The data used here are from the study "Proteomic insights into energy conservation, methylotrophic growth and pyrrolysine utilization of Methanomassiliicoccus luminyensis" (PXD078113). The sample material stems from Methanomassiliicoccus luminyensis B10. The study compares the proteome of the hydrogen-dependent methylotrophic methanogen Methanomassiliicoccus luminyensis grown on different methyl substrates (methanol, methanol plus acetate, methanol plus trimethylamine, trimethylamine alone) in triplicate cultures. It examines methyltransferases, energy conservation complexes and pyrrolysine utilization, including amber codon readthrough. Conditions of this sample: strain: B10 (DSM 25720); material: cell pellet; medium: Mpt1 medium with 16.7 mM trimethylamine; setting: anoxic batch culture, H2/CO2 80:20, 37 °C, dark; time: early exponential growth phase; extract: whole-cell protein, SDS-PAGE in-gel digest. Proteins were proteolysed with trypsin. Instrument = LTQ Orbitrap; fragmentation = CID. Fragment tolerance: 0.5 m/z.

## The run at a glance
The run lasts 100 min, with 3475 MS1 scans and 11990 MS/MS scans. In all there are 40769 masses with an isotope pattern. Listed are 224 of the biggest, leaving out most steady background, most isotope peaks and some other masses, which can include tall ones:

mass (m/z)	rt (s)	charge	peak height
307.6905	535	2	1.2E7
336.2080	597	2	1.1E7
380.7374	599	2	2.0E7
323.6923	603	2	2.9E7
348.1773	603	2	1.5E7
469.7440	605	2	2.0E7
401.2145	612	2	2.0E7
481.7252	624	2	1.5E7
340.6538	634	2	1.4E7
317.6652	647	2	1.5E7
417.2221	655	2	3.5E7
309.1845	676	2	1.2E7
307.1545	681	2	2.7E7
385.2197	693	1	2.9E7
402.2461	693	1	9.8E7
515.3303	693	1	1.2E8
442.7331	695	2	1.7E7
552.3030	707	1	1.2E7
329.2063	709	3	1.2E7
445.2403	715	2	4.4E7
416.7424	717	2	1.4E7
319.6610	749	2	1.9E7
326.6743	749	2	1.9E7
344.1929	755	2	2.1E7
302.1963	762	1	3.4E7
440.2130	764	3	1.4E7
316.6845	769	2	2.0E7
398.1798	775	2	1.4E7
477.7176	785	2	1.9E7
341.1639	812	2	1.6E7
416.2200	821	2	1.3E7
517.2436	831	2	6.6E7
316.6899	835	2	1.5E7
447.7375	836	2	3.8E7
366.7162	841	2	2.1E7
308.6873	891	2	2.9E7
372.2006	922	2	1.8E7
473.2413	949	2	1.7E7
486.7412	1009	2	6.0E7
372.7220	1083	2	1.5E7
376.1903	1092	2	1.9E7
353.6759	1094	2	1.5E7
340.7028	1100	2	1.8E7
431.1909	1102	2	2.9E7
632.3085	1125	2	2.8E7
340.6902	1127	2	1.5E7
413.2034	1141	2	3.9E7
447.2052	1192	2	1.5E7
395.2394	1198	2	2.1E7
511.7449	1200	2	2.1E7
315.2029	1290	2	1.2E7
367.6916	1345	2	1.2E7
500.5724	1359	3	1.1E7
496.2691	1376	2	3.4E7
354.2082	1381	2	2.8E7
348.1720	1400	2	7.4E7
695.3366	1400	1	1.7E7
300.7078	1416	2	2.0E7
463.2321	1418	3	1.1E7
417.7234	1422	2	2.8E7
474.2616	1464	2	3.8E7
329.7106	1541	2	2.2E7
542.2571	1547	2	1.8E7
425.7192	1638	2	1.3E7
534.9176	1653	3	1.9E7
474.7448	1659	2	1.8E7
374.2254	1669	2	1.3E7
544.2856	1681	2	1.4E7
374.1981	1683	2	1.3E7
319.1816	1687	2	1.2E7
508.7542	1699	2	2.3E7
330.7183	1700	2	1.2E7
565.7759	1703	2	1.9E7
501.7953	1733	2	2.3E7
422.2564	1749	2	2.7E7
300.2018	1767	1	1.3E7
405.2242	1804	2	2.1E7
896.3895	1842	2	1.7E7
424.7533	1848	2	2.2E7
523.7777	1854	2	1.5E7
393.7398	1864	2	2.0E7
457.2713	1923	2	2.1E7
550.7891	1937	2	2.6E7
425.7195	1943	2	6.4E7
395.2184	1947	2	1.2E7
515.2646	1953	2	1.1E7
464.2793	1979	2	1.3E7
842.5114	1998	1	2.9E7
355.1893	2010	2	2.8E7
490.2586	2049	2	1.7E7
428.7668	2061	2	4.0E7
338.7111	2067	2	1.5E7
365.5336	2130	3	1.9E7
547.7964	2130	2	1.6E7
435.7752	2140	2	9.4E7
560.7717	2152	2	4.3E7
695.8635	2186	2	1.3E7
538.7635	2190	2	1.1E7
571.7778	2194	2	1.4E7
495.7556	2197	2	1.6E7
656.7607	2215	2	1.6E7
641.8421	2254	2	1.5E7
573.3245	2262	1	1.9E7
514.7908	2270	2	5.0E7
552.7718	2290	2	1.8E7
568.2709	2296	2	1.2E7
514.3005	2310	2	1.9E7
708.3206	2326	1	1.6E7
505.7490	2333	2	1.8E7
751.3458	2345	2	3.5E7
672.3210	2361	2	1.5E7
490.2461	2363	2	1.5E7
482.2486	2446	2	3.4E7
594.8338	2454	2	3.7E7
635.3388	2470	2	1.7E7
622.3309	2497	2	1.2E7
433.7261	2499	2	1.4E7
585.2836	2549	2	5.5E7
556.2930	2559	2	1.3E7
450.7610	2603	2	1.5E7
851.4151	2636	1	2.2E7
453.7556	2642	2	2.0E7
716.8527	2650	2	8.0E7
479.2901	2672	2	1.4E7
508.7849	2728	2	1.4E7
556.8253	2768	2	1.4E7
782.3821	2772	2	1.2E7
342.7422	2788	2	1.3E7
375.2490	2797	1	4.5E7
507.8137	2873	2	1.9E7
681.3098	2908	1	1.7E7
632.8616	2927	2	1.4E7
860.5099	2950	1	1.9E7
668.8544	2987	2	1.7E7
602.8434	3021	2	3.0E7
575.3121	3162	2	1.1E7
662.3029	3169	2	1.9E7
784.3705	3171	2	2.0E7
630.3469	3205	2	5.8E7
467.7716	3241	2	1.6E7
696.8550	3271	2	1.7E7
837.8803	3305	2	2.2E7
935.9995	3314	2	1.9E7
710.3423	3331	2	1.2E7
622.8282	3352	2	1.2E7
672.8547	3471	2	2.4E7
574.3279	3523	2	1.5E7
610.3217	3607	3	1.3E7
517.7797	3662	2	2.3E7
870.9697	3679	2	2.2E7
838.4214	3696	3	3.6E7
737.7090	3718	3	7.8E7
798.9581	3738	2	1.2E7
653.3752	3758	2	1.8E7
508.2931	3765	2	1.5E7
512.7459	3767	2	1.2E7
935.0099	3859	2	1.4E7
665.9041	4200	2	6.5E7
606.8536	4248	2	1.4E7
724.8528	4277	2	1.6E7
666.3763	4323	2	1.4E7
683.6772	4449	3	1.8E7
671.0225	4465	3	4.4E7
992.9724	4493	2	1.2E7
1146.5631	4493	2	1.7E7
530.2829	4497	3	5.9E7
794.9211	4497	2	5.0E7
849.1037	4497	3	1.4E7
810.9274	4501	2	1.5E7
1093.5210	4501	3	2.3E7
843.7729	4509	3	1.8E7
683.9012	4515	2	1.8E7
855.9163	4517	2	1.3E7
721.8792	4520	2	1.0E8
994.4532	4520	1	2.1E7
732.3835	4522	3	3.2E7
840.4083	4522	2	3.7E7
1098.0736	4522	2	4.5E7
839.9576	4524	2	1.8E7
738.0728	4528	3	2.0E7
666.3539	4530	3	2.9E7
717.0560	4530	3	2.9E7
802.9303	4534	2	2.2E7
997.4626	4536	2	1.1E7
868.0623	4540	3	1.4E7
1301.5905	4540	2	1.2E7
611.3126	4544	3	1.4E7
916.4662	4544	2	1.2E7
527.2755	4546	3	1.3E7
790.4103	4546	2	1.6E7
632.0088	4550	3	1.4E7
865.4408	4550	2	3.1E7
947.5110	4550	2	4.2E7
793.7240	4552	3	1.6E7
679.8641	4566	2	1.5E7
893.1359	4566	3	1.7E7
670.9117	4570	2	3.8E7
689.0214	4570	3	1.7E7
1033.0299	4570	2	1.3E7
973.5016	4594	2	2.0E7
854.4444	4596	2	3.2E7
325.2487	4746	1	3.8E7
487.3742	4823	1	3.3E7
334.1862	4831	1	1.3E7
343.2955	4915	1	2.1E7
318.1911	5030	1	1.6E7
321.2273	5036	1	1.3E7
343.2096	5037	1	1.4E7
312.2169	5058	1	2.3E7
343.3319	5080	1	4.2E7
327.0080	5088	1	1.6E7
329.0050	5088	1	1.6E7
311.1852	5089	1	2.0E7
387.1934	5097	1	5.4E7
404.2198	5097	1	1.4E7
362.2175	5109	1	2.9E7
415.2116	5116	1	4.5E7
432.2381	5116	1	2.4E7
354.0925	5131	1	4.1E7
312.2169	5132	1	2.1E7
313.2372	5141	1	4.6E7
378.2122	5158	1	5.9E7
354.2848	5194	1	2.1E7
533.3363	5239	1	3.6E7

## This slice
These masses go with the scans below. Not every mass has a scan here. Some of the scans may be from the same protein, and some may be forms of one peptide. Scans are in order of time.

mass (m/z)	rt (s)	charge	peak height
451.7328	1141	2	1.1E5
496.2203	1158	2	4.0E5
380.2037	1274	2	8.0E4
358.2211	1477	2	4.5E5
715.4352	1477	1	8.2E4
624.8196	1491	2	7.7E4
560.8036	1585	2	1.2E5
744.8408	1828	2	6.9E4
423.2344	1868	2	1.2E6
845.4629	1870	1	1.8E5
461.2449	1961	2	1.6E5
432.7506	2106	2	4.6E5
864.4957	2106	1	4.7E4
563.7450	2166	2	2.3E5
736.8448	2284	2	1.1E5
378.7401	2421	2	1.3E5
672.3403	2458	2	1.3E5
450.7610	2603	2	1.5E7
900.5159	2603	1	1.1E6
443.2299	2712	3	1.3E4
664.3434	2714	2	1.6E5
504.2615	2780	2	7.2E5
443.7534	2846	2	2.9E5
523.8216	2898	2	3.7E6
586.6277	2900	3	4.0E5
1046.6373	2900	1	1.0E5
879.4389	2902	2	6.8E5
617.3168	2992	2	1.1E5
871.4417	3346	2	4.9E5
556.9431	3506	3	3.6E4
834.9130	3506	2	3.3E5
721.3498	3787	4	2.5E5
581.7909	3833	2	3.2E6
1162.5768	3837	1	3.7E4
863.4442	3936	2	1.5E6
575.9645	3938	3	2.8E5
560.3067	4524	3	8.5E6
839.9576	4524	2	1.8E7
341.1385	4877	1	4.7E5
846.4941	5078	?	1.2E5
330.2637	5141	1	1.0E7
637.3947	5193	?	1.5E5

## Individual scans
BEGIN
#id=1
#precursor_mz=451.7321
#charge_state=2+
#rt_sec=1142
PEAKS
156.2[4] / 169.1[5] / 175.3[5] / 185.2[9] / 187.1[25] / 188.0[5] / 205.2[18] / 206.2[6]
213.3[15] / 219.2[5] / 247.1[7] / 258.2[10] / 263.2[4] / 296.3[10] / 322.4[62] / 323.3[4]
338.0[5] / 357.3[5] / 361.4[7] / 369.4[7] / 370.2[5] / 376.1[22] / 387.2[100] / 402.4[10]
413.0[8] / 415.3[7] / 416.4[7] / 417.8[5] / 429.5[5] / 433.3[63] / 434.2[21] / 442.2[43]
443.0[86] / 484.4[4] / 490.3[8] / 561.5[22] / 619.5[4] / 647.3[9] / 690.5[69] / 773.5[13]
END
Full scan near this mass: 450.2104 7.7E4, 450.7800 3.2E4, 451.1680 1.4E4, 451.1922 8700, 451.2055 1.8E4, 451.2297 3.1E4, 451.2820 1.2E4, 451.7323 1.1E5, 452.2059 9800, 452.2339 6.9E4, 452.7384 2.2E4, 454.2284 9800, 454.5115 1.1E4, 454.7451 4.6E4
Likeliest peptide: VLEAEGER
How sure: 99%
Could also be: n/a
From: Putative stomatin/prohibitin-family membrane protease subunit YbbK (MMINT_07380, R9T685, Methanomassiliicoccus intestinalis)
Peak annotations:
ion	m/z
y1	175.3
y3	361.4
y4	490.3
y5	561.5
y6	690.5
y7++	402.4
b2	213.3
a2	185.2
precursor-H2O++	443.0

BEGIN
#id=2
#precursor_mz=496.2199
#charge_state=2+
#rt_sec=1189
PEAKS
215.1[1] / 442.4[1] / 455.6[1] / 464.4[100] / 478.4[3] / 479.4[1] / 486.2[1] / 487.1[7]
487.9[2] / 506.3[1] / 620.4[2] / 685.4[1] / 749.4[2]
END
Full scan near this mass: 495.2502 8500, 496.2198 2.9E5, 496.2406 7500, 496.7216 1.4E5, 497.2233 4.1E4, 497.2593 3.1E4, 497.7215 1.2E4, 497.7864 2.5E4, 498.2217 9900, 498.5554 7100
Likeliest peptide: TGDDDEALR
How sure: 60%
Could also be: n/a
From: Uncharacterized protein (MMINT_02840, R9T476, Methanomassiliicoccus intestinalis), if the peptide is right
Peak annotations: none

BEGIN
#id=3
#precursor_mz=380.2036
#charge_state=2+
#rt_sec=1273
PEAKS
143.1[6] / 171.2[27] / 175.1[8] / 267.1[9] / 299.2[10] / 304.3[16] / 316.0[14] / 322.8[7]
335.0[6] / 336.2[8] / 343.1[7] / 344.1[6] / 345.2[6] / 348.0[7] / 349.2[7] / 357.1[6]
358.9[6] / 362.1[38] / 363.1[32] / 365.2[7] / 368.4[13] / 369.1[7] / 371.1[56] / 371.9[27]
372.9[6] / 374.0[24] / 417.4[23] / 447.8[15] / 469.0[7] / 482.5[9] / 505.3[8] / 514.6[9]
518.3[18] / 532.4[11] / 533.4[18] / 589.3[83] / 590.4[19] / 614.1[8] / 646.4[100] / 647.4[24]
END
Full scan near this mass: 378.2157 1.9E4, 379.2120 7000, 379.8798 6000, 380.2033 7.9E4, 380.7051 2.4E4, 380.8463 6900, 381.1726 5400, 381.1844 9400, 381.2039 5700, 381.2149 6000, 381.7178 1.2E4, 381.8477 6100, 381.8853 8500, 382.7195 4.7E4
Likeliest peptide: LGGDIER
How sure: 99%
Could also be: n/a
From: Tyrosine--tRNA ligase (tyrS, R9T5H3, Methanomassiliicoccus intestinalis)
Peak annotations:
ion	m/z
y1	175.1
y2	304.3
y3	417.4
y4	532.4
y5	589.3
y6	646.4
b2	171.2
b4	343.1
a2	143.1
precursor-H2O++	371.1
y5 isotope	590.4
y6 isotope	647.4

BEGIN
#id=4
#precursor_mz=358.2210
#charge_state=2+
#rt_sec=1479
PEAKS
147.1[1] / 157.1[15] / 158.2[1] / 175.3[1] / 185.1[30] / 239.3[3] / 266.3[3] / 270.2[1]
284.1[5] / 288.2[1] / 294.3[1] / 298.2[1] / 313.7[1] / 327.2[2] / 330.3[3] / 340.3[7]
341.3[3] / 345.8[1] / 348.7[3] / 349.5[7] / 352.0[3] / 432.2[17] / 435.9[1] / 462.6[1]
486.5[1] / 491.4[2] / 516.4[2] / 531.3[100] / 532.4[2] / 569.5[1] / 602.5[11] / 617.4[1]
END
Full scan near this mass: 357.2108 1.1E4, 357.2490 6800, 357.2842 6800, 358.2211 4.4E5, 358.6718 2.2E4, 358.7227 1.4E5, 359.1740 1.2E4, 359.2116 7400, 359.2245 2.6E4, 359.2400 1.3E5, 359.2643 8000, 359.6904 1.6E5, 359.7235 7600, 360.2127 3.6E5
Likeliest peptide: IAVIDGK
How sure: 90%
Could also be: n/a
From: Phospholipase D/transphosphatidylase (MMINT_05700, R9T5T2, Methanomassiliicoccus intestinalis)
Peak annotations:
ion	m/z
y4	432.2
y5	531.3
y6	602.5
b2	185.1
b3	284.1
a2	157.1
y5 isotope	532.4

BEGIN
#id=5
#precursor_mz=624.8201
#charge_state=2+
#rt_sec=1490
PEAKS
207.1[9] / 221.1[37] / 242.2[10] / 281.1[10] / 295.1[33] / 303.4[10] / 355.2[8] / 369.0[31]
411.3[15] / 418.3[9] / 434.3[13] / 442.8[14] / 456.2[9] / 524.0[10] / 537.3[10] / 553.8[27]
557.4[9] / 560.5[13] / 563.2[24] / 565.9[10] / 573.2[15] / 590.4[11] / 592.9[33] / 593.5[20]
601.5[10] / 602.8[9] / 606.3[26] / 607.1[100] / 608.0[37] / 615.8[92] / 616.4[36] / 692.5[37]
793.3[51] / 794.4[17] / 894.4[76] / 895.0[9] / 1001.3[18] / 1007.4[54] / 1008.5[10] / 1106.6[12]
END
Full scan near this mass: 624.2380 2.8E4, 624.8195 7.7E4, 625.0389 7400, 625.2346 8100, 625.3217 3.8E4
Likeliest peptide: AAVITTEEGETK
How sure: 99%
Could also be: n/a
From: Large ribosomal subunit protein uL14 (rpl14, R9T5J1, Methanomassiliicoccus intestinalis)
Peak annotations:
ion	m/z
y4	434.3
y5	563.2
y6	692.5
y7	793.3
y8	894.4
y9	1007.4
y10	1106.6
y10++	553.8
b3	242.2
b4	355.2
b5	456.2
b6	557.4
precursor-H2O++	615.8
y7 isotope	794.4
y9 isotope	1008.5

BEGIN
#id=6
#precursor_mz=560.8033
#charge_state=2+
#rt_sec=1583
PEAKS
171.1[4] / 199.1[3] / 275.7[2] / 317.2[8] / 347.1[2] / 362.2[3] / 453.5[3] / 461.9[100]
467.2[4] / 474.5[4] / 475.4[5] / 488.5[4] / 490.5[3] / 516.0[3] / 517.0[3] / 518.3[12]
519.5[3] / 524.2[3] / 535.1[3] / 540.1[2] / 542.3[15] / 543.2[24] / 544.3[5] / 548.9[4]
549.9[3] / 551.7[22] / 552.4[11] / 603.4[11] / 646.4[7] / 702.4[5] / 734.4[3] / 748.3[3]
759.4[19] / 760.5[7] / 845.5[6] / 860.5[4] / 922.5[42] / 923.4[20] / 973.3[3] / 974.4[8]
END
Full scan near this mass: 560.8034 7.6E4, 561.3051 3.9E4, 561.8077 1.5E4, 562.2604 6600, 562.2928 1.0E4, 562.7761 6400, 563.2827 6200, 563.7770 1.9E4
Likeliest peptide: VVYGVQQAEK
How sure: 99%
Could also be: n/a
From: LSU ribosomal protein L30e (MMINT_19590, R9T987, Methanomassiliicoccus intestinalis)
Peak annotations:
ion	m/z
y4	475.4
y5	603.4
y6	702.4
y7	759.4
y8	922.5
y8++	461.9
b2	199.1
b3	362.2
b5	518.3
b6	646.4
b8	845.5
b9	974.4
a2	171.1
precursor-H2O++	551.7
y7 isotope	760.5
y8 isotope	923.4

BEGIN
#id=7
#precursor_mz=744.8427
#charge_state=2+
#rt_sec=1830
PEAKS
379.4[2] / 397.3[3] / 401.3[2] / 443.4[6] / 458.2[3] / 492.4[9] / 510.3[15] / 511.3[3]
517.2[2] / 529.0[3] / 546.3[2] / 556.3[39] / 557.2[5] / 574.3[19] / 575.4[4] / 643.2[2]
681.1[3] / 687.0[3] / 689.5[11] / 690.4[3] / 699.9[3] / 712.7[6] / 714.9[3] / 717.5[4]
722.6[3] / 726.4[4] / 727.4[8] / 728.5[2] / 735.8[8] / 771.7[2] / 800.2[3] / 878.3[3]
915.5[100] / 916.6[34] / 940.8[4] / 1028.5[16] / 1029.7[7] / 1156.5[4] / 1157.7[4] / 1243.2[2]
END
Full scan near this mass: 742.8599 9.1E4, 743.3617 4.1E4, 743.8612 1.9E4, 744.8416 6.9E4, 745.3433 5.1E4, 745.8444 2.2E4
Likeliest peptide: not identified

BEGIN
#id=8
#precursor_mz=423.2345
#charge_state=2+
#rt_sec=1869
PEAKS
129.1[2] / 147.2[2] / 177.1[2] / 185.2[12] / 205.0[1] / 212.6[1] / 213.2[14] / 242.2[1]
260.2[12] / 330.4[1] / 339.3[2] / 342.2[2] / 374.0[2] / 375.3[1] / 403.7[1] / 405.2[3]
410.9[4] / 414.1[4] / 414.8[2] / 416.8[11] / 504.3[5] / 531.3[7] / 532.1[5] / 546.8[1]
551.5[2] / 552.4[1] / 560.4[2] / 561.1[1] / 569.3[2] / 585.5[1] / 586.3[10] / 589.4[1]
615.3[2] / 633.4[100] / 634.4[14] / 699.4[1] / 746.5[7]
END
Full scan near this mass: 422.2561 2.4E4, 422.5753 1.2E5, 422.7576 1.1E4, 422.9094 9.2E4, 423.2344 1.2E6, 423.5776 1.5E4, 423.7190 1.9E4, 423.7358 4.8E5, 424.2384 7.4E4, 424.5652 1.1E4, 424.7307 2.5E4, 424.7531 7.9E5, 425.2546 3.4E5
Likeliest peptide: VLEDEIK
How sure: 95%
Could also be: n/a
From: PUA domain-containing protein (MMINT_03560, R9T4B4, Methanomassiliicoccus intestinalis)
Peak annotations:
ion	m/z
y2	260.2
y4	504.3
y5	633.4
y6	746.5
b2	213.2
b5	586.3
b6	699.4
y5-H2O	615.3
a2	185.2
y5 isotope	634.4

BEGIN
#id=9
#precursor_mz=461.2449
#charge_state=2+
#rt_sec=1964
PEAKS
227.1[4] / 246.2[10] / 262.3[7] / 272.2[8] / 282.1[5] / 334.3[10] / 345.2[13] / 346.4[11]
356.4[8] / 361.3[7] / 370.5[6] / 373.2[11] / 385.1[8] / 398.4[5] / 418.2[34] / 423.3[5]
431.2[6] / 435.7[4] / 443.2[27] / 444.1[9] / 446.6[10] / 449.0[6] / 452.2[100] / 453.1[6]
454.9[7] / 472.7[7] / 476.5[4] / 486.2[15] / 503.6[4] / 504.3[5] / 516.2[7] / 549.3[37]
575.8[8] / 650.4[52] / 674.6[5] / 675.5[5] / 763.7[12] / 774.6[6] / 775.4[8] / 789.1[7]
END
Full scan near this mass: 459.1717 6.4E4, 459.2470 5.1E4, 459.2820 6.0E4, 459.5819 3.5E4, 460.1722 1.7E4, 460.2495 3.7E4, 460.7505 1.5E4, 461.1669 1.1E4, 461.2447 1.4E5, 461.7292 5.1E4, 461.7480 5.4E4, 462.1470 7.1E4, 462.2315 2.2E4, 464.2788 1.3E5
Likeliest peptide: TGLTMGVSR
How sure: 99%
Could also be: n/a
From: Small ribosomal subunit protein uS13 (rps13p, R9T5A1, Methanomassiliicoccus intestinalis)
Peak annotations:
ion	m/z
y3	361.3
y4	418.2
y5	549.3
y6	650.4
b3	272.2
b4	373.2
b5	504.3
b5-H2O	486.2
precursor-H2O++	452.2

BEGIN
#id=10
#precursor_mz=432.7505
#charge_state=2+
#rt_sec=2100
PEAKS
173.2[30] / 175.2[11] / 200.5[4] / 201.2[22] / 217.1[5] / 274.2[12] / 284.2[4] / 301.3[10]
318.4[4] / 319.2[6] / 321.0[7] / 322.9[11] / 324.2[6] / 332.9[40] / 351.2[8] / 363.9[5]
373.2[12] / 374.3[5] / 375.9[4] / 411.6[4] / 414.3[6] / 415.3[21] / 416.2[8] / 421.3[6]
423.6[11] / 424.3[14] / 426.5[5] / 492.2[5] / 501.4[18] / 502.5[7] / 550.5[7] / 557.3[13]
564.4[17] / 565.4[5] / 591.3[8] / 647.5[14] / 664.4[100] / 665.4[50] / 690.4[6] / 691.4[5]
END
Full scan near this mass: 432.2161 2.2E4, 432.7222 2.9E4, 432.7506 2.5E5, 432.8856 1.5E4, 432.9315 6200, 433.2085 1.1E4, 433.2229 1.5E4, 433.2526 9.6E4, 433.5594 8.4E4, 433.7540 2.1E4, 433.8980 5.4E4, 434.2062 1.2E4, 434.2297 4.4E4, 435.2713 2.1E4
Likeliest peptide: SLYQVVR
How sure: 98%
Could also be: n/a
From: Methyl-coenzyme M reductase subunit alpha (MMINT_15640, R9TAZ9, Methanomassiliicoccus intestinalis)
Peak annotations:
ion	m/z
y1	175.2
y2	274.2
y3	373.2
y4	501.4
y5	664.4
y5++	332.9
b2	201.2
b4	492.2
b5	591.3
b6	690.4
a2	173.2
precursor-H2O++	423.6
y4 isotope	502.5
y5 isotope	665.4

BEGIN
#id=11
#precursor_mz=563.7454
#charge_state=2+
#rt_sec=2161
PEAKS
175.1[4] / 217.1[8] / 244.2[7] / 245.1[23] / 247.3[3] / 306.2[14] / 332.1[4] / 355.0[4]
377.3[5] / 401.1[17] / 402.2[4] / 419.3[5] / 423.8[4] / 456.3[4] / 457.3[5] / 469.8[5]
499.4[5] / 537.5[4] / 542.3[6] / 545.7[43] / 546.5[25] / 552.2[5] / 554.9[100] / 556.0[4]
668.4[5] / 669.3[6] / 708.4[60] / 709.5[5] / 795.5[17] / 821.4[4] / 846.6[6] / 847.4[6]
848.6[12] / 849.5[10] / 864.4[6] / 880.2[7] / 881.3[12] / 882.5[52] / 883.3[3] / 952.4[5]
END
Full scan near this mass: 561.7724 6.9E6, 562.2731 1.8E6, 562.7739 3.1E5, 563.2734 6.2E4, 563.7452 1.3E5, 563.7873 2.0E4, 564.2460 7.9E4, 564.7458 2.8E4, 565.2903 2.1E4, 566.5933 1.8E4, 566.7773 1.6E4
Likeliest peptide: DESSPYAAMR
How sure: 99%
Could also be: n/a
From: Small ribosomal subunit protein uS11 (rps11p, R9T6A1, Methanomassiliicoccus intestinalis)
Peak annotations:
ion	m/z
y1	175.1
y2	306.2
y3	377.3
y6	708.4
y6++	355.0
y7	795.5
y8	882.5
b2	245.1
b3	332.1
b4	419.3
b8	821.4
b9	952.4
y8-H2O	864.4
b4-H2O	401.1
a2	217.1
precursor-H2O++	554.9
y6 isotope	709.5
y8 isotope	883.3

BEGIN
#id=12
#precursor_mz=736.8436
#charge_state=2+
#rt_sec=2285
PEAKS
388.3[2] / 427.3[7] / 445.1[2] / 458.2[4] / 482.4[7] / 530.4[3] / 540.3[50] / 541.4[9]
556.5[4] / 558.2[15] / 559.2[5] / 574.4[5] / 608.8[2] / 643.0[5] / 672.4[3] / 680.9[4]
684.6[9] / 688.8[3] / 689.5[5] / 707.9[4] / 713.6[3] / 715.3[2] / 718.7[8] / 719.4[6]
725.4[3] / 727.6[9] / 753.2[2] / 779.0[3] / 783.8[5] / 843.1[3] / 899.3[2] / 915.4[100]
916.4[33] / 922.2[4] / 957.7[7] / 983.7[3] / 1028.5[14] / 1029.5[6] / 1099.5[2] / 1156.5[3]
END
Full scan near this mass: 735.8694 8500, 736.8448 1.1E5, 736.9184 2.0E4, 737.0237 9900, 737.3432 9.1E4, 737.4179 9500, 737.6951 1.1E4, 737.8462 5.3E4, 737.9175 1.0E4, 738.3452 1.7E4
Likeliest peptide: GMGAGALPEN[Deamidated]GEAAAR
How sure: 98%
Could also be: n/a
From: Cell division protein FtsZ (ftsZ, R9T949, Methanomassiliicoccus intestinalis)
Peak annotations:
ion	m/z
y4	388.3
y6	574.4
y7	689.5
y9	915.4
y9++	458.2
y10	1028.5
y11	1099.5
y14++	643.0
b6	445.1
b7	558.2
b10	899.3
y7-NH3	672.4
b6-H2O	427.3
b7-H2O	540.3
a7	530.4
precursor-H2O++	727.6
b7-H2O isotope	541.4
b7 isotope	559.2
y9 isotope	916.4
y10 isotope	1029.5

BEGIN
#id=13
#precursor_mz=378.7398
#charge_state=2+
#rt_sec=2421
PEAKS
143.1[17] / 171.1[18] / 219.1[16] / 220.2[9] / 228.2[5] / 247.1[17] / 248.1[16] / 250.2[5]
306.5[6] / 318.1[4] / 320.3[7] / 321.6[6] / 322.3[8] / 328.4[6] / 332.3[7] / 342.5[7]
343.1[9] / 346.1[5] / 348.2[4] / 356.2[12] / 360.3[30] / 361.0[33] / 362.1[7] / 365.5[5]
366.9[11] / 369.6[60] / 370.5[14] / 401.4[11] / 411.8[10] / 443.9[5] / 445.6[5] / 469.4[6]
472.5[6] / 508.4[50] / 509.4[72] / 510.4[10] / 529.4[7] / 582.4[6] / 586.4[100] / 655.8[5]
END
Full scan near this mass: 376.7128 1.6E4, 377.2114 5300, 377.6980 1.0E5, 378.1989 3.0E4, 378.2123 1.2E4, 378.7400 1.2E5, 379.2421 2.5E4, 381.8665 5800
Likeliest peptide: GLGGALLR
How sure: 95%
Could also be: n/a
From: Ribose-5-phosphate isomerase A (rpiA, R9T971, Methanomassiliicoccus intestinalis)
Peak annotations:
ion	m/z
y3	401.4
y4	472.5
y5	529.4
y6	586.4
b2	171.1
b3	228.2
b5	356.2
b6	469.4
b7	582.4
a2	143.1
precursor-H2O++	369.6

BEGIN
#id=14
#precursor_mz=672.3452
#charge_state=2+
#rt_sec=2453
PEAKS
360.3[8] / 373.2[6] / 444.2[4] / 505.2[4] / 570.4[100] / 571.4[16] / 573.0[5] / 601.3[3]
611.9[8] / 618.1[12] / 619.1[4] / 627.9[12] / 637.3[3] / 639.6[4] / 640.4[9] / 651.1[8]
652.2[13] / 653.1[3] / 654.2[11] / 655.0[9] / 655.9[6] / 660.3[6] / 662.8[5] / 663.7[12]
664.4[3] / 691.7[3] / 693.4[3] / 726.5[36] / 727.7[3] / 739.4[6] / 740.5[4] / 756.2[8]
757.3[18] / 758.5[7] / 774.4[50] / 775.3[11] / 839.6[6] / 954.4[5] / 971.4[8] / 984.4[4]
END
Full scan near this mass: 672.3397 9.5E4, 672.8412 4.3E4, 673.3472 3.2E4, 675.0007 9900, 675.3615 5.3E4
Likeliest peptide: M[Oxidation]NQDIGVPLGQR
How sure: 90%
Could also be: n/a
From: Methyl-coenzyme M reductase subunit alpha (MMINT_15640, R9TAZ9, Methanomassiliicoccus intestinalis)
Peak annotations:
ion	m/z
y3	360.3
y5	570.4
y7	726.5
y8	839.6
b4	505.2
b5	618.1
b7	774.4
b9	984.4
b3-NH3	373.2
b5-NH3	601.3
b7-H2O	756.2
b7-NH3	757.3
precursor-H2O++	663.7
y5 isotope	571.4
b5 isotope	619.1
y7 isotope	727.7
b7-NH3 isotope	758.5
b7 isotope	775.3

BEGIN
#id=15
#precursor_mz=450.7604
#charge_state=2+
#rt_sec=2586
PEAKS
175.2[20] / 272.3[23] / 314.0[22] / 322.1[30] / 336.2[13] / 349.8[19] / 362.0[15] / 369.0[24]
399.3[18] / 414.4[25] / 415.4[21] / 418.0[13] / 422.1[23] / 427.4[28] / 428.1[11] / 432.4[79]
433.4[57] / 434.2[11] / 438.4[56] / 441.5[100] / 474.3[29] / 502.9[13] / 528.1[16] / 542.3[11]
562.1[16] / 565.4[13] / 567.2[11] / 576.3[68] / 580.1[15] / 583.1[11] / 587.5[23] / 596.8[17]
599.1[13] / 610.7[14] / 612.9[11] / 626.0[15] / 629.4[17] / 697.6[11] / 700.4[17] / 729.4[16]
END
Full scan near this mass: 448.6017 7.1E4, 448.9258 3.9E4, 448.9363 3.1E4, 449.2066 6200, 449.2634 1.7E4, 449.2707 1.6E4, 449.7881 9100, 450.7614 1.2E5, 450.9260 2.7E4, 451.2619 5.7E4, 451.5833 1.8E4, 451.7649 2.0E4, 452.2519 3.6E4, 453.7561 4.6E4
Likeliest peptide: SLLISDPR
How sure: 95%
Could also be: n/a
From: Small ribosomal subunit protein uS9 (rps9p, R9T8H6, Methanomassiliicoccus intestinalis)
Peak annotations:
ion	m/z
y1	175.2
y2	272.3
y4	474.3
y5	587.5
y6	700.4
b4	427.4
b6	629.4
precursor-H2O++	441.5

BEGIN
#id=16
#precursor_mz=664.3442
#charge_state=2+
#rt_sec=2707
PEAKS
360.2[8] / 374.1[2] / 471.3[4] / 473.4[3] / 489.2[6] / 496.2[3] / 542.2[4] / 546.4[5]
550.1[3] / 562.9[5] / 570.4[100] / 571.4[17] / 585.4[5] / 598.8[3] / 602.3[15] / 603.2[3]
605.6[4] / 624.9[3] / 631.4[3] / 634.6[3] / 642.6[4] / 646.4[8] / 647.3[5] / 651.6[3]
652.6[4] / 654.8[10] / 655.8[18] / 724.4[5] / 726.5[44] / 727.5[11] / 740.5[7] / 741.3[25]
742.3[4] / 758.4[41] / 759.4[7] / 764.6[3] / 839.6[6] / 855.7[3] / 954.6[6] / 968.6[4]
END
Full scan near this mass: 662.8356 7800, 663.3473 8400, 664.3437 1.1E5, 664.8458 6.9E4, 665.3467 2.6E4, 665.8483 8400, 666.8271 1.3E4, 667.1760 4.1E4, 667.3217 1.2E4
Compared with scan 14, the neutral mass is about 16.00 Da lighter. Shared peaks include scan 14's y3, y5, y7 and y8. Shifted by that mass: that scan's b4 to 489.2, b5 to 602.3, b7 to 758.4, b9 to 968.6.
Likeliest peptide: MNQDIGVPLGQR
How sure: 99%
Could also be: n/a
From: Methyl-coenzyme M reductase subunit alpha (MMINT_15640, R9TAZ9, Methanomassiliicoccus intestinalis)
Peak annotations:
ion	m/z
y3	360.2
y4	473.4
y5	570.4
y7	726.5
y8	839.6
y9	954.6
y11++	598.8
b3	374.1
b4	489.2
b5	602.3
b7	758.4
b9	968.6
b4-H2O	471.3
b5-NH3	585.4
b7-NH3	741.3
y5 isotope	571.4
b5 isotope	603.2
y7 isotope	727.5
b7-NH3 isotope	742.3
b7 isotope	759.4

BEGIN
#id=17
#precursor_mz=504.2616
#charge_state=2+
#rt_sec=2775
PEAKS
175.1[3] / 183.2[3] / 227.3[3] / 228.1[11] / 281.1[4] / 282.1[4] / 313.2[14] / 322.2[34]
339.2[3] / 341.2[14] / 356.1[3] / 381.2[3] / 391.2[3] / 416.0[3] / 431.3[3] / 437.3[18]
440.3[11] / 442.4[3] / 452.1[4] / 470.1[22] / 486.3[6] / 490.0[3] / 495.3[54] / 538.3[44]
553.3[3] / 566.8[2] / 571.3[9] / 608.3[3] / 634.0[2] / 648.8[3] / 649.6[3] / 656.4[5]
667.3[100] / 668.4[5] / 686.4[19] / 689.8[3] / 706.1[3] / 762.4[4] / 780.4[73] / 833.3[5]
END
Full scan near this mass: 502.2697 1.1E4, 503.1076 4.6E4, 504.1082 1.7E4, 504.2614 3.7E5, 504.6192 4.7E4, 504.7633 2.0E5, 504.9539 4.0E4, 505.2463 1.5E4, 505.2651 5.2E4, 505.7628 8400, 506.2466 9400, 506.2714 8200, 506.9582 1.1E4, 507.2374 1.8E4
Likeliest peptide: AGVLETDFR
How sure: 99%
Could also be: n/a
From: Ketol-acid reductoisomerase (NADP(+)) (ilvC, R9T4F9, Methanomassiliicoccus intestinalis)
Peak annotations:
ion	m/z
y1	175.1
y2	322.2
y3	437.3
y4	538.3
y5	667.3
y6	780.4
y7++	440.3
b3	228.1
b4	341.2
b5	470.1
b6	571.3
b7	686.4
b8	833.3
y6-H2O	762.4
b6-H2O	553.3
a4	313.2
a5	442.4
precursor-H2O++	495.3

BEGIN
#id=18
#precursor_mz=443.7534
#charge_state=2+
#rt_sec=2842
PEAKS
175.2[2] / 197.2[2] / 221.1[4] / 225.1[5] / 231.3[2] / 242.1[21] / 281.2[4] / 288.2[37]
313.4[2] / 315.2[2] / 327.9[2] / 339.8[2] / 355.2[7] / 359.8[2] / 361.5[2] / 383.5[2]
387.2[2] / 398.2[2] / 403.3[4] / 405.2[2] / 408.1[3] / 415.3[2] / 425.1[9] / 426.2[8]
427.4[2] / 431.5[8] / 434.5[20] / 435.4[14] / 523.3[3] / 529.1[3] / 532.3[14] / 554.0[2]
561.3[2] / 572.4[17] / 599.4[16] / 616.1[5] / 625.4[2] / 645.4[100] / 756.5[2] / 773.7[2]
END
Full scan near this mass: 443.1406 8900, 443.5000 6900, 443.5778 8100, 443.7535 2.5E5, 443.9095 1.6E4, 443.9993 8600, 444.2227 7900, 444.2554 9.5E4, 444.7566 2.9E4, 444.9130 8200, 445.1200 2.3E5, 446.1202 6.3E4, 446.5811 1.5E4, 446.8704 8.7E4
Likeliest peptide: LQLEDLR
How sure: 99%
Could also be: n/a
From: DNA-directed RNA polymerase subunit beta (MMINT_19620, R9T8I7, Methanomassiliicoccus intestinalis)
Peak annotations:
ion	m/z
y1	175.2
y2	288.2
y3	403.3
y4	532.3
y5	645.4
y6++	387.2
b2	242.1
b3	355.2
b5	599.4
b2-NH3	225.1
precursor-H2O++	434.5

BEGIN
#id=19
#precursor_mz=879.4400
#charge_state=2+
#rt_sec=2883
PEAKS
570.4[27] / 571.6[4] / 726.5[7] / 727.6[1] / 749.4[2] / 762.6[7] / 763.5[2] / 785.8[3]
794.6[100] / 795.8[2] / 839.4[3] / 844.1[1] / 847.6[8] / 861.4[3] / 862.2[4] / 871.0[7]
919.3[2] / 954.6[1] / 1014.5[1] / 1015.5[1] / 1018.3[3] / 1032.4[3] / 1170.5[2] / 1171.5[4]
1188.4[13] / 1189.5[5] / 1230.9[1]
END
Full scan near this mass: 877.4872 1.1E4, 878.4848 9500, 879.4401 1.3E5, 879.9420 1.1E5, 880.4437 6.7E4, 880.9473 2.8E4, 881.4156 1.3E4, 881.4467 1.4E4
Relative to scan 14, the neutral mass is about 414.19 Da heavier. Recurring here: scan 14's y5, y7 and y8. Moved by the same mass: that scan's b4 to 919.3 (b8 here), b5 to 1032.4 (b9 here), b7 to 1188.4 (b11 here).
Likeliest peptide: GIPM[Oxidation]M[Oxidation]NQDIGVPLGQR
How sure: 90%
Could also be: n/a
From: Methyl-coenzyme M reductase subunit alpha (MMINT_15640, R9TAZ9, Methanomassiliicoccus intestinalis)
Peak annotations:
ion	m/z
y5	570.4
y7	726.5
y8	839.4
y14++	794.6
b8	919.3
b9	1032.4
b11	1188.4
b11-NH3	1171.5
y5 isotope	571.6
y7 isotope	727.6
b11 isotope	1189.5

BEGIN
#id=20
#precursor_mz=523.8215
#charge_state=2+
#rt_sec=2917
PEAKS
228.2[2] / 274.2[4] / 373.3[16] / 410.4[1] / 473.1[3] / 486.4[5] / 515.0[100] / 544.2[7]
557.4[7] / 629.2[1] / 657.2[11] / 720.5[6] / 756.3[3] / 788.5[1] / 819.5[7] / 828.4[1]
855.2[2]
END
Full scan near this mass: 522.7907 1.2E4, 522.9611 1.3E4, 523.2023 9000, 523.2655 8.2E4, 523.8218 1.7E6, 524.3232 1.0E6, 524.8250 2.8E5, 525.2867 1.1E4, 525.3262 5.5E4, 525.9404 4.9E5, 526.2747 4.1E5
Likeliest peptide: QVVYAVIVR
How sure: 98%
Could also be: n/a
From: Large ribosomal subunit protein uL14 (rpl14, R9T5J1, Methanomassiliicoccus intestinalis)
Peak annotations:
ion	m/z
y2	274.2
y4	486.4
y5	557.4
y6	720.5
y7	819.5
b2	228.2
b5-NH3	544.2
precursor-H2O++	515.0

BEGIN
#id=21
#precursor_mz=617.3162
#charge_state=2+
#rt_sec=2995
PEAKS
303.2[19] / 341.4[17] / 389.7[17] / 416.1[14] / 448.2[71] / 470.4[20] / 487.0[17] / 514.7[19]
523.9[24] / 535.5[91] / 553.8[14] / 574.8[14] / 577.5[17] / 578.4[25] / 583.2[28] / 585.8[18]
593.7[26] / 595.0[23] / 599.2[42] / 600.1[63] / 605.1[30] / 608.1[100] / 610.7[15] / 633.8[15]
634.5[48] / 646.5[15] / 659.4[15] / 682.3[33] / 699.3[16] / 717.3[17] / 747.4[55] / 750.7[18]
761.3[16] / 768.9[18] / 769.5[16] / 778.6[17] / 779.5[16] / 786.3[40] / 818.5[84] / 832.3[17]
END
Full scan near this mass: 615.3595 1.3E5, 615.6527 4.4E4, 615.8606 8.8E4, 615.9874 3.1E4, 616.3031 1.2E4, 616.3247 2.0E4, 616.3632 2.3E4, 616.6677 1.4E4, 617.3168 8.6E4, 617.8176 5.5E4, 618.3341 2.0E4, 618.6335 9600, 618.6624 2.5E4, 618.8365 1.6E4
Likeliest peptide: GNMIAIVSDGTR
How sure: 99%
Could also be: n/a
From: NADP-dependent malic enzyme (MMINT_19680, R9T8J1, Methanomassiliicoccus intestinalis)
Peak annotations:
ion	m/z
y4	448.2
y5	535.5
y6	634.5
y7	747.4
y8	818.5
b3	303.2
b4	416.1
b6	600.1
b7	699.3
b8	786.3
b6-NH3	583.2
precursor-H2O++	608.1

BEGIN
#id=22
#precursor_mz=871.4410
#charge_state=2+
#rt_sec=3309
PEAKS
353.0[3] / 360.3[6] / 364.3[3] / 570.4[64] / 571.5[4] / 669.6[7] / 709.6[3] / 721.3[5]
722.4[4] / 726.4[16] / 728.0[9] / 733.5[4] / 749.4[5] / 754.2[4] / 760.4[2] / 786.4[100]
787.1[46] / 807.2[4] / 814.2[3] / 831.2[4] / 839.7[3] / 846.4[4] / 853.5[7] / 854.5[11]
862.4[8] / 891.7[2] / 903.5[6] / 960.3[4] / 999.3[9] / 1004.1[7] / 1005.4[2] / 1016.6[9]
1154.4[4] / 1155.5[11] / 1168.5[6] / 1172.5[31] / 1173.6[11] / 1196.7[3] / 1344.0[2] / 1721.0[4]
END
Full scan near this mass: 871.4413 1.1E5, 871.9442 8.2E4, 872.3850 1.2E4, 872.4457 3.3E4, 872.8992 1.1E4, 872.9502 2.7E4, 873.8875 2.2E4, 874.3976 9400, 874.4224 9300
Relative to scan 19, this peptide measures about 16.00 Da lighter. Shared peaks include that scan's y5, y7 and y8. Shifted by that mass, divided by the ion's charge: that scan's b8 to 903.5, b9 to 1016.6, b11 to 1172.5, y14++ to 786.4.
Likeliest peptide: GIPMM[Oxidation]NQDIGVPLGQR
How sure: 80%
Could also be: GIPM[Oxidation]MNQDIGVPLGQR 20%
The peaks do not settle the modification site.
From: Methyl-coenzyme M reductase subunit alpha (MMINT_15640, R9TAZ9, Methanomassiliicoccus intestinalis)
Peak annotations, taking the likeliest candidate:
ion	m/z
y3	360.3
y5	570.4
y6	669.6
y7	726.4
y8	839.7
y11	1196.7
y12	1344.0
y14++	786.4
b8	903.5
b9	1016.6
b11	1172.5
y7-NH3	709.6
b9-NH3	999.3
b11-NH3	1155.5
a7	760.4
y5 isotope	571.5
b11 isotope	1173.6

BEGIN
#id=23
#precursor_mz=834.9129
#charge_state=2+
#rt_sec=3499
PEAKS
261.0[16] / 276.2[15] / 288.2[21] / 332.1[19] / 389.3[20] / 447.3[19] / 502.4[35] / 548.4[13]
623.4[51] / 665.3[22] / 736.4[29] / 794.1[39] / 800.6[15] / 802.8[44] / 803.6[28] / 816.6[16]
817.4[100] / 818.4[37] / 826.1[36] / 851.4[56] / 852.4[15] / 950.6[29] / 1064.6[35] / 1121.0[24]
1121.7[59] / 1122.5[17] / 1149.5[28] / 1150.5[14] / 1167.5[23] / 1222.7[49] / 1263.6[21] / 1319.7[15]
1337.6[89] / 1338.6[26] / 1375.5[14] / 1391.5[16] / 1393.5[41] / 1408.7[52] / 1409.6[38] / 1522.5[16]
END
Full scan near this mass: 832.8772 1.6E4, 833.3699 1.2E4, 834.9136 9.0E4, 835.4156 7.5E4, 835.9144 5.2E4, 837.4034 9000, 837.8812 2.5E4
Likeliest peptide: M[Oxidation]LADTGNVDAYLIEK
How sure: 99%
Could also be: n/a
From: Elongation factor 1-alpha (tuf, R9TAT2, Methanomassiliicoccus intestinalis)
Peak annotations:
ion	m/z
y2	276.2
y3	389.3
y4	502.4
y5	665.3
y6	736.4
y7	851.4
y8	950.6
y9	1064.6
y10	1121.7
y11	1222.7
y12	1337.6
y13	1408.7
b2	261.0
b3	332.1
b4	447.3
b5	548.4
b11	1167.5
y12-H2O	1319.7
b11-H2O	1149.5
b12-NH3	1263.6
precursor-H2O++	826.1
y7 isotope	852.4
y10 isotope	1122.5
b11-H2O isotope	1150.5
y12 isotope	1338.6
y13 isotope	1409.6

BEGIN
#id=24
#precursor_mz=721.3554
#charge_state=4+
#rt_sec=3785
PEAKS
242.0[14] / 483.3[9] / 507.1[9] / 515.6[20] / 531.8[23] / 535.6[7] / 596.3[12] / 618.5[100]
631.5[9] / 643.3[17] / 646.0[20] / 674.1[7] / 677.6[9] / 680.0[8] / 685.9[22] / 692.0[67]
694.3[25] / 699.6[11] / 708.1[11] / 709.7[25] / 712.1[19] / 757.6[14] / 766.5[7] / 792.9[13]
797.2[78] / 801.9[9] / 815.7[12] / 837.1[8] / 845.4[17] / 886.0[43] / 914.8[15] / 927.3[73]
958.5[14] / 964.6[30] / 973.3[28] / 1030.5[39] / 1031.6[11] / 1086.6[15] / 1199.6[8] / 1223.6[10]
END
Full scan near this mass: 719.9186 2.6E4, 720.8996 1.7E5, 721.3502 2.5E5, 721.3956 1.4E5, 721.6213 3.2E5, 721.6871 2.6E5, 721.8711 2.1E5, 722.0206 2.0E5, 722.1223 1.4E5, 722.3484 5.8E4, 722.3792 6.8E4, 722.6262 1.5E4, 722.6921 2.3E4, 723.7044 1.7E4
Likeliest peptide: VKGTELNSMSEMWVPASAVFHPYSSK
How sure: 55%
Could also be: n/a
From: YcaO domain-containing protein (MMINT_15690, R9TB02, Methanomassiliicoccus intestinalis), if the peptide is right
Peak annotations:
ion	m/z
y8	964.6
y12++	646.0
y24+++	886.0
b14++	797.2
b10-NH3	1030.5
b10-NH3 isotope	1031.6

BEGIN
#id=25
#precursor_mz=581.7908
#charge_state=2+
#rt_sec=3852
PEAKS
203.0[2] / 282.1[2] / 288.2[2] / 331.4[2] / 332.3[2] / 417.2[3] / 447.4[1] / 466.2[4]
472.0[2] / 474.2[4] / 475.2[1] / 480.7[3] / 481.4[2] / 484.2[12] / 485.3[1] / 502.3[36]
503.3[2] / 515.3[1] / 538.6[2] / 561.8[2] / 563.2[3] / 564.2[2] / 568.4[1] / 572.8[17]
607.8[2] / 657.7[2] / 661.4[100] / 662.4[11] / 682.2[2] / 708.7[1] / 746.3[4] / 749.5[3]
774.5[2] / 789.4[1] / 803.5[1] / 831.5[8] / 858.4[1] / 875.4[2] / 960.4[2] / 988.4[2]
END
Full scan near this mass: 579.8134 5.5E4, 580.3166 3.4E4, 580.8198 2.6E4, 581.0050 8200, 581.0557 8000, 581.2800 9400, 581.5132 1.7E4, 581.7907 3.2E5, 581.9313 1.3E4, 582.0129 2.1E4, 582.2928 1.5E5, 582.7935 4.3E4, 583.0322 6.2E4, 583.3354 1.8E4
Likeliest peptide: SDEGLPFELR
How sure: 99%
Could also be: n/a
From: Methyl-coenzyme M reductase subunit alpha (MMINT_15640, R9TAZ9, Methanomassiliicoccus intestinalis)
Peak annotations:
ion	m/z
y2	288.2
y3	417.2
y5	661.4
y5++	331.4
y6	774.5
y7	831.5
y8++	480.7
b5	502.3
b7	746.3
b8	875.4
b5-H2O	484.2
a5	474.2
precursor-H2O++	572.8
b5-H2O isotope	485.3
b5 isotope	503.3
y5 isotope	662.4

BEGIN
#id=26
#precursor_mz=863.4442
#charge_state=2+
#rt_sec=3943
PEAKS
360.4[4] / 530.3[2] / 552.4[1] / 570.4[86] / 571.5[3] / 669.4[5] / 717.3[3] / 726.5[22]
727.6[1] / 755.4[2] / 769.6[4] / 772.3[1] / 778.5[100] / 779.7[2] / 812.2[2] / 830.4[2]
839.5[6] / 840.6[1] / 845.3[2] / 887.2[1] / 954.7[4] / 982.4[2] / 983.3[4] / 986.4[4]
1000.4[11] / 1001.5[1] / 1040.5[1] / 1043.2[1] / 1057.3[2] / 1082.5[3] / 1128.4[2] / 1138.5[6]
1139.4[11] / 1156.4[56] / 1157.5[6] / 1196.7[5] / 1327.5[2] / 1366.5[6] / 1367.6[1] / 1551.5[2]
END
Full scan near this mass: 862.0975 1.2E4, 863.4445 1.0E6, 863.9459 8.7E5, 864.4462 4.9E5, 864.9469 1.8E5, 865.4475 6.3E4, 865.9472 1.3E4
Against scan 19, this peptide measures about 31.99 Da lighter. Recurring here: that scan's y5, y7 and y8. Shifted by that mass, divided by the ion's charge: that scan's b9 to 1000.4, b11 to 1156.4, y14++ to 778.5.
Likeliest peptide: GIPMMNQDIGVPLGQR
How sure: 99%
Could also be: n/a
From: Methyl-coenzyme M reductase subunit alpha (MMINT_15640, R9TAZ9, Methanomassiliicoccus intestinalis)
Peak annotations:
ion	m/z
y3	360.4
y5	570.4
y6	669.4
y7	726.5
y8	839.5
y9	954.7
y10	1082.5
y11	1196.7
y12	1327.5
y14++	778.5
b7	772.3
b9	1000.4
b10	1057.3
b11	1156.4
b13	1366.5
b15	1551.5
y14-H2O++	769.6
b9-H2O	982.4
b9-NH3	983.3
b11-H2O	1138.5
b11-NH3	1139.4
y5 isotope	571.5
y7 isotope	727.6
y8 isotope	840.6
b9 isotope	1001.5
b11 isotope	1157.5
b13 isotope	1367.6

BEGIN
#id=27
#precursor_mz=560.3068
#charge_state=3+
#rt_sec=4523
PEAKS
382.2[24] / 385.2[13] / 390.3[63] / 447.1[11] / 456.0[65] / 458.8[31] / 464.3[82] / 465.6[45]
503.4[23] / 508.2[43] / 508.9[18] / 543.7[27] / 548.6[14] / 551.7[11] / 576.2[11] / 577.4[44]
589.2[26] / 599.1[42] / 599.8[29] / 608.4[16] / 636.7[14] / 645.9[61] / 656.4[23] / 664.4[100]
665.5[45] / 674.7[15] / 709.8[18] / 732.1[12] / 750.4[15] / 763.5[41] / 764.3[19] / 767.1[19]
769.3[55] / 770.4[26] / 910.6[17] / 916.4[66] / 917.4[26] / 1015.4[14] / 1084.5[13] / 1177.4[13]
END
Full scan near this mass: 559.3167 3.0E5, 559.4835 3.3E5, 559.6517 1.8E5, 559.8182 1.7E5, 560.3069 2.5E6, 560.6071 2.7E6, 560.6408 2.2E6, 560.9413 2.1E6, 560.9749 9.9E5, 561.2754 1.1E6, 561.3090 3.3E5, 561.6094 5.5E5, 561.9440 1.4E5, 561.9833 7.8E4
Likeliest peptide: IGDVVDGIFVSLPGYK
How sure: 99%
Could also be: n/a
From: Small ribosomal subunit protein eS6 (rps6e, R9T8X7, Methanomassiliicoccus intestinalis)
Peak annotations:
ion	m/z
y4	464.3
y5	577.4
y6	664.4
y7	763.5
y7++	382.2
y8	910.6
y8++	456.0
b7	656.4
b8	769.3
b9	916.4
b9++	458.8
b10	1015.4
b10++	508.2
b11++	551.7
b12++	608.4
b15++	767.1
y9-H2O++	503.4
b11-H2O	1084.5
b4 or b8++	385.2
y6 isotope	665.5
y7 isotope	764.3
b8 isotope	770.4
b9 isotope	917.4

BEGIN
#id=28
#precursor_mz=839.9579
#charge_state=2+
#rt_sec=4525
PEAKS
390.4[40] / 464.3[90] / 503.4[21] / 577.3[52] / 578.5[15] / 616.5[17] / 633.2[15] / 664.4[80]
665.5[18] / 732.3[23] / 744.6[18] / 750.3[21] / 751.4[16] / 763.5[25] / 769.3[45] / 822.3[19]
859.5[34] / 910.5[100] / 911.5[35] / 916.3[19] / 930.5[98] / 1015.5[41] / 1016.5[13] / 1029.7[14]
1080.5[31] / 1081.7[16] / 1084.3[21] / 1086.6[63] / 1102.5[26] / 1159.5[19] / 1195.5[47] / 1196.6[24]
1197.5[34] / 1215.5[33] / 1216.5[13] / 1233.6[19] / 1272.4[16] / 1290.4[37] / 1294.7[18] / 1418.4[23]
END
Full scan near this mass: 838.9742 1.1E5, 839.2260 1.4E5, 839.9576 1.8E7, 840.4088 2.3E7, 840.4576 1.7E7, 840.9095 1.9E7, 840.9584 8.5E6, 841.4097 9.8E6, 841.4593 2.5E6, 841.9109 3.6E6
Same neutral mass as scan 27, at another charge and at about the same time. The peaks in common include that scan's b8, b9, b10, y4, y5, y6, y7 and y8.
Likeliest peptide: IGDVVDGIFVSLPGYK
How sure: 99%
Could also be: n/a
From: Small ribosomal subunit protein eS6 (rps6e, R9T8X7, Methanomassiliicoccus intestinalis)
Peak annotations:
ion	m/z
y4	464.3
y5	577.3
y6	664.4
y7	763.5
y8	910.5
y10	1080.5
y11	1195.5
y12	1294.7
b8	769.3
b9	916.3
b10	1015.5
b11	1102.5
b12	1215.5
y9-H2O++	503.4
b12-H2O	1197.5
y6 isotope	665.5
y8 isotope	911.5
b10 isotope	1016.5
y10 isotope	1081.7
y11 isotope	1196.6
b12 isotope	1216.5

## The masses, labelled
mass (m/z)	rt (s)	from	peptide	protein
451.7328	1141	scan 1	VLEAEGER	Putative stomatin/prohibitin-family membrane protease subunit YbbK (R9T685)
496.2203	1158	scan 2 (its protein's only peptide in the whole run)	TGDDDEALR (uncertain)	Uncharacterized protein (R9T476), if the peptide is right (rests on one peptide)
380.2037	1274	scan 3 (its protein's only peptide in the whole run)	LGGDIER	tyrS (rests on one peptide)
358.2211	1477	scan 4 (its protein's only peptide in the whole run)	IAVIDGK	Phospholipase D/transphosphatidylase (R9T5T2) (rests on one peptide)
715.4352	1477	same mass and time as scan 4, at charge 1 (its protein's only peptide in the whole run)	IAVIDGK	Phospholipase D/transphosphatidylase (R9T5T2) (rests on one peptide)
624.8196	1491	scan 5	AAVITTEEGETK	rpl14
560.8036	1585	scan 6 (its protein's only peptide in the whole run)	VVYGVQQAEK	LSU ribosomal protein L30e (R9T987) (rests on one peptide)
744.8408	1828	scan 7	no label	-
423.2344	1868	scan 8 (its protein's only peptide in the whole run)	VLEDEIK	PUA domain-containing protein (R9T4B4) (rests on one peptide)
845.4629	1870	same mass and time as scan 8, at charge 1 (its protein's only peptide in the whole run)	VLEDEIK	PUA domain-containing protein (R9T4B4) (rests on one peptide)
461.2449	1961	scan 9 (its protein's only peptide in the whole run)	TGLTMGVSR	rps13p (rests on one peptide)
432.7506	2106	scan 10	SLYQVVR	Methyl-coenzyme M reductase subunit alpha (R9TAZ9)
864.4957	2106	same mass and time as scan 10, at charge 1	SLYQVVR	Methyl-coenzyme M reductase subunit alpha (R9TAZ9)
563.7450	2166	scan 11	DESSPYAAMR	rps11p
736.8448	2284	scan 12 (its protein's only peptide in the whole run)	GMGAGALPEN[Deamidated]GEAAAR	ftsZ (rests on one peptide)
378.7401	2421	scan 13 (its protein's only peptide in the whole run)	GLGGALLR	rpiA (rests on one peptide)
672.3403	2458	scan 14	M[Oxidation]NQDIGVPLGQR	Methyl-coenzyme M reductase subunit alpha (R9TAZ9)
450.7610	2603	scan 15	SLLISDPR	rps9p
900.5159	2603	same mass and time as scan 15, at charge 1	SLLISDPR	rps9p
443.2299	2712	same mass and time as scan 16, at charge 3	MNQDIGVPLGQR	Methyl-coenzyme M reductase subunit alpha (R9TAZ9)
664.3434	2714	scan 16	MNQDIGVPLGQR	Methyl-coenzyme M reductase subunit alpha (R9TAZ9)
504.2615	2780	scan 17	AGVLETDFR	ilvC
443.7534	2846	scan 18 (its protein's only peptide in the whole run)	LQLEDLR	DNA-directed RNA polymerase subunit beta (R9T8I7) (rests on one peptide)
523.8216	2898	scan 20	QVVYAVIVR	rpl14
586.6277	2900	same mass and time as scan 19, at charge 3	GIPM[Oxidation]M[Oxidation]NQDIGVPLGQR	Methyl-coenzyme M reductase subunit alpha (R9TAZ9)
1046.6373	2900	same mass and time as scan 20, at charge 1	QVVYAVIVR	rpl14
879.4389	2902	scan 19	GIPM[Oxidation]M[Oxidation]NQDIGVPLGQR	Methyl-coenzyme M reductase subunit alpha (R9TAZ9)
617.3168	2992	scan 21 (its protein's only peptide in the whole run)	GNMIAIVSDGTR	NADP-dependent malic enzyme (R9T8J1) (rests on one peptide)
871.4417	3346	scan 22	GIPMM[Oxidation]NQDIGVPLGQR (site uncertain)	Methyl-coenzyme M reductase subunit alpha (R9TAZ9)
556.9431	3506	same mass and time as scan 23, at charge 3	M[Oxidation]LADTGNVDAYLIEK	tuf
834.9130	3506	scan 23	M[Oxidation]LADTGNVDAYLIEK	tuf
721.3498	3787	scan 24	VKGTELNSMSEMWVPASAVFHPYSSK (uncertain)	YcaO domain-containing protein (R9TB02), if the peptide is right
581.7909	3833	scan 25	SDEGLPFELR	Methyl-coenzyme M reductase subunit alpha (R9TAZ9)
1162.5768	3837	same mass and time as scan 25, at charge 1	SDEGLPFELR	Methyl-coenzyme M reductase subunit alpha (R9TAZ9)
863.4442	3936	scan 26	GIPMMNQDIGVPLGQR	Methyl-coenzyme M reductase subunit alpha (R9TAZ9)
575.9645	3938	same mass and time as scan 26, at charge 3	GIPMMNQDIGVPLGQR	Methyl-coenzyme M reductase subunit alpha (R9TAZ9)
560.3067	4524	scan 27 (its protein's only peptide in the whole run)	IGDVVDGIFVSLPGYK	rps6e (rests on one peptide)
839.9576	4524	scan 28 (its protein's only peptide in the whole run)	IGDVVDGIFVSLPGYK	rps6e (rests on one peptide)
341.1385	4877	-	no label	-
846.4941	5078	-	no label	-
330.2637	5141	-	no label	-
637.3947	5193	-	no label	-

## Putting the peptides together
- Scans 5 and 20: 2 peptides of Large ribosomal subunit protein uL14 (rpl14, R9T5J1, Methanomassiliicoccus intestinalis). These scans cover residues 69-77 and 96-107 of its 134 residues.
- Scans 10, 14, 16, 19, 22, 25 and 26: 4 peptides of Methyl-coenzyme M reductase subunit alpha (MMINT_15640, R9TAZ9, Methanomassiliicoccus intestinalis). These scans cover residues 52-67, 203-209 and 463-472 of its 551 residues.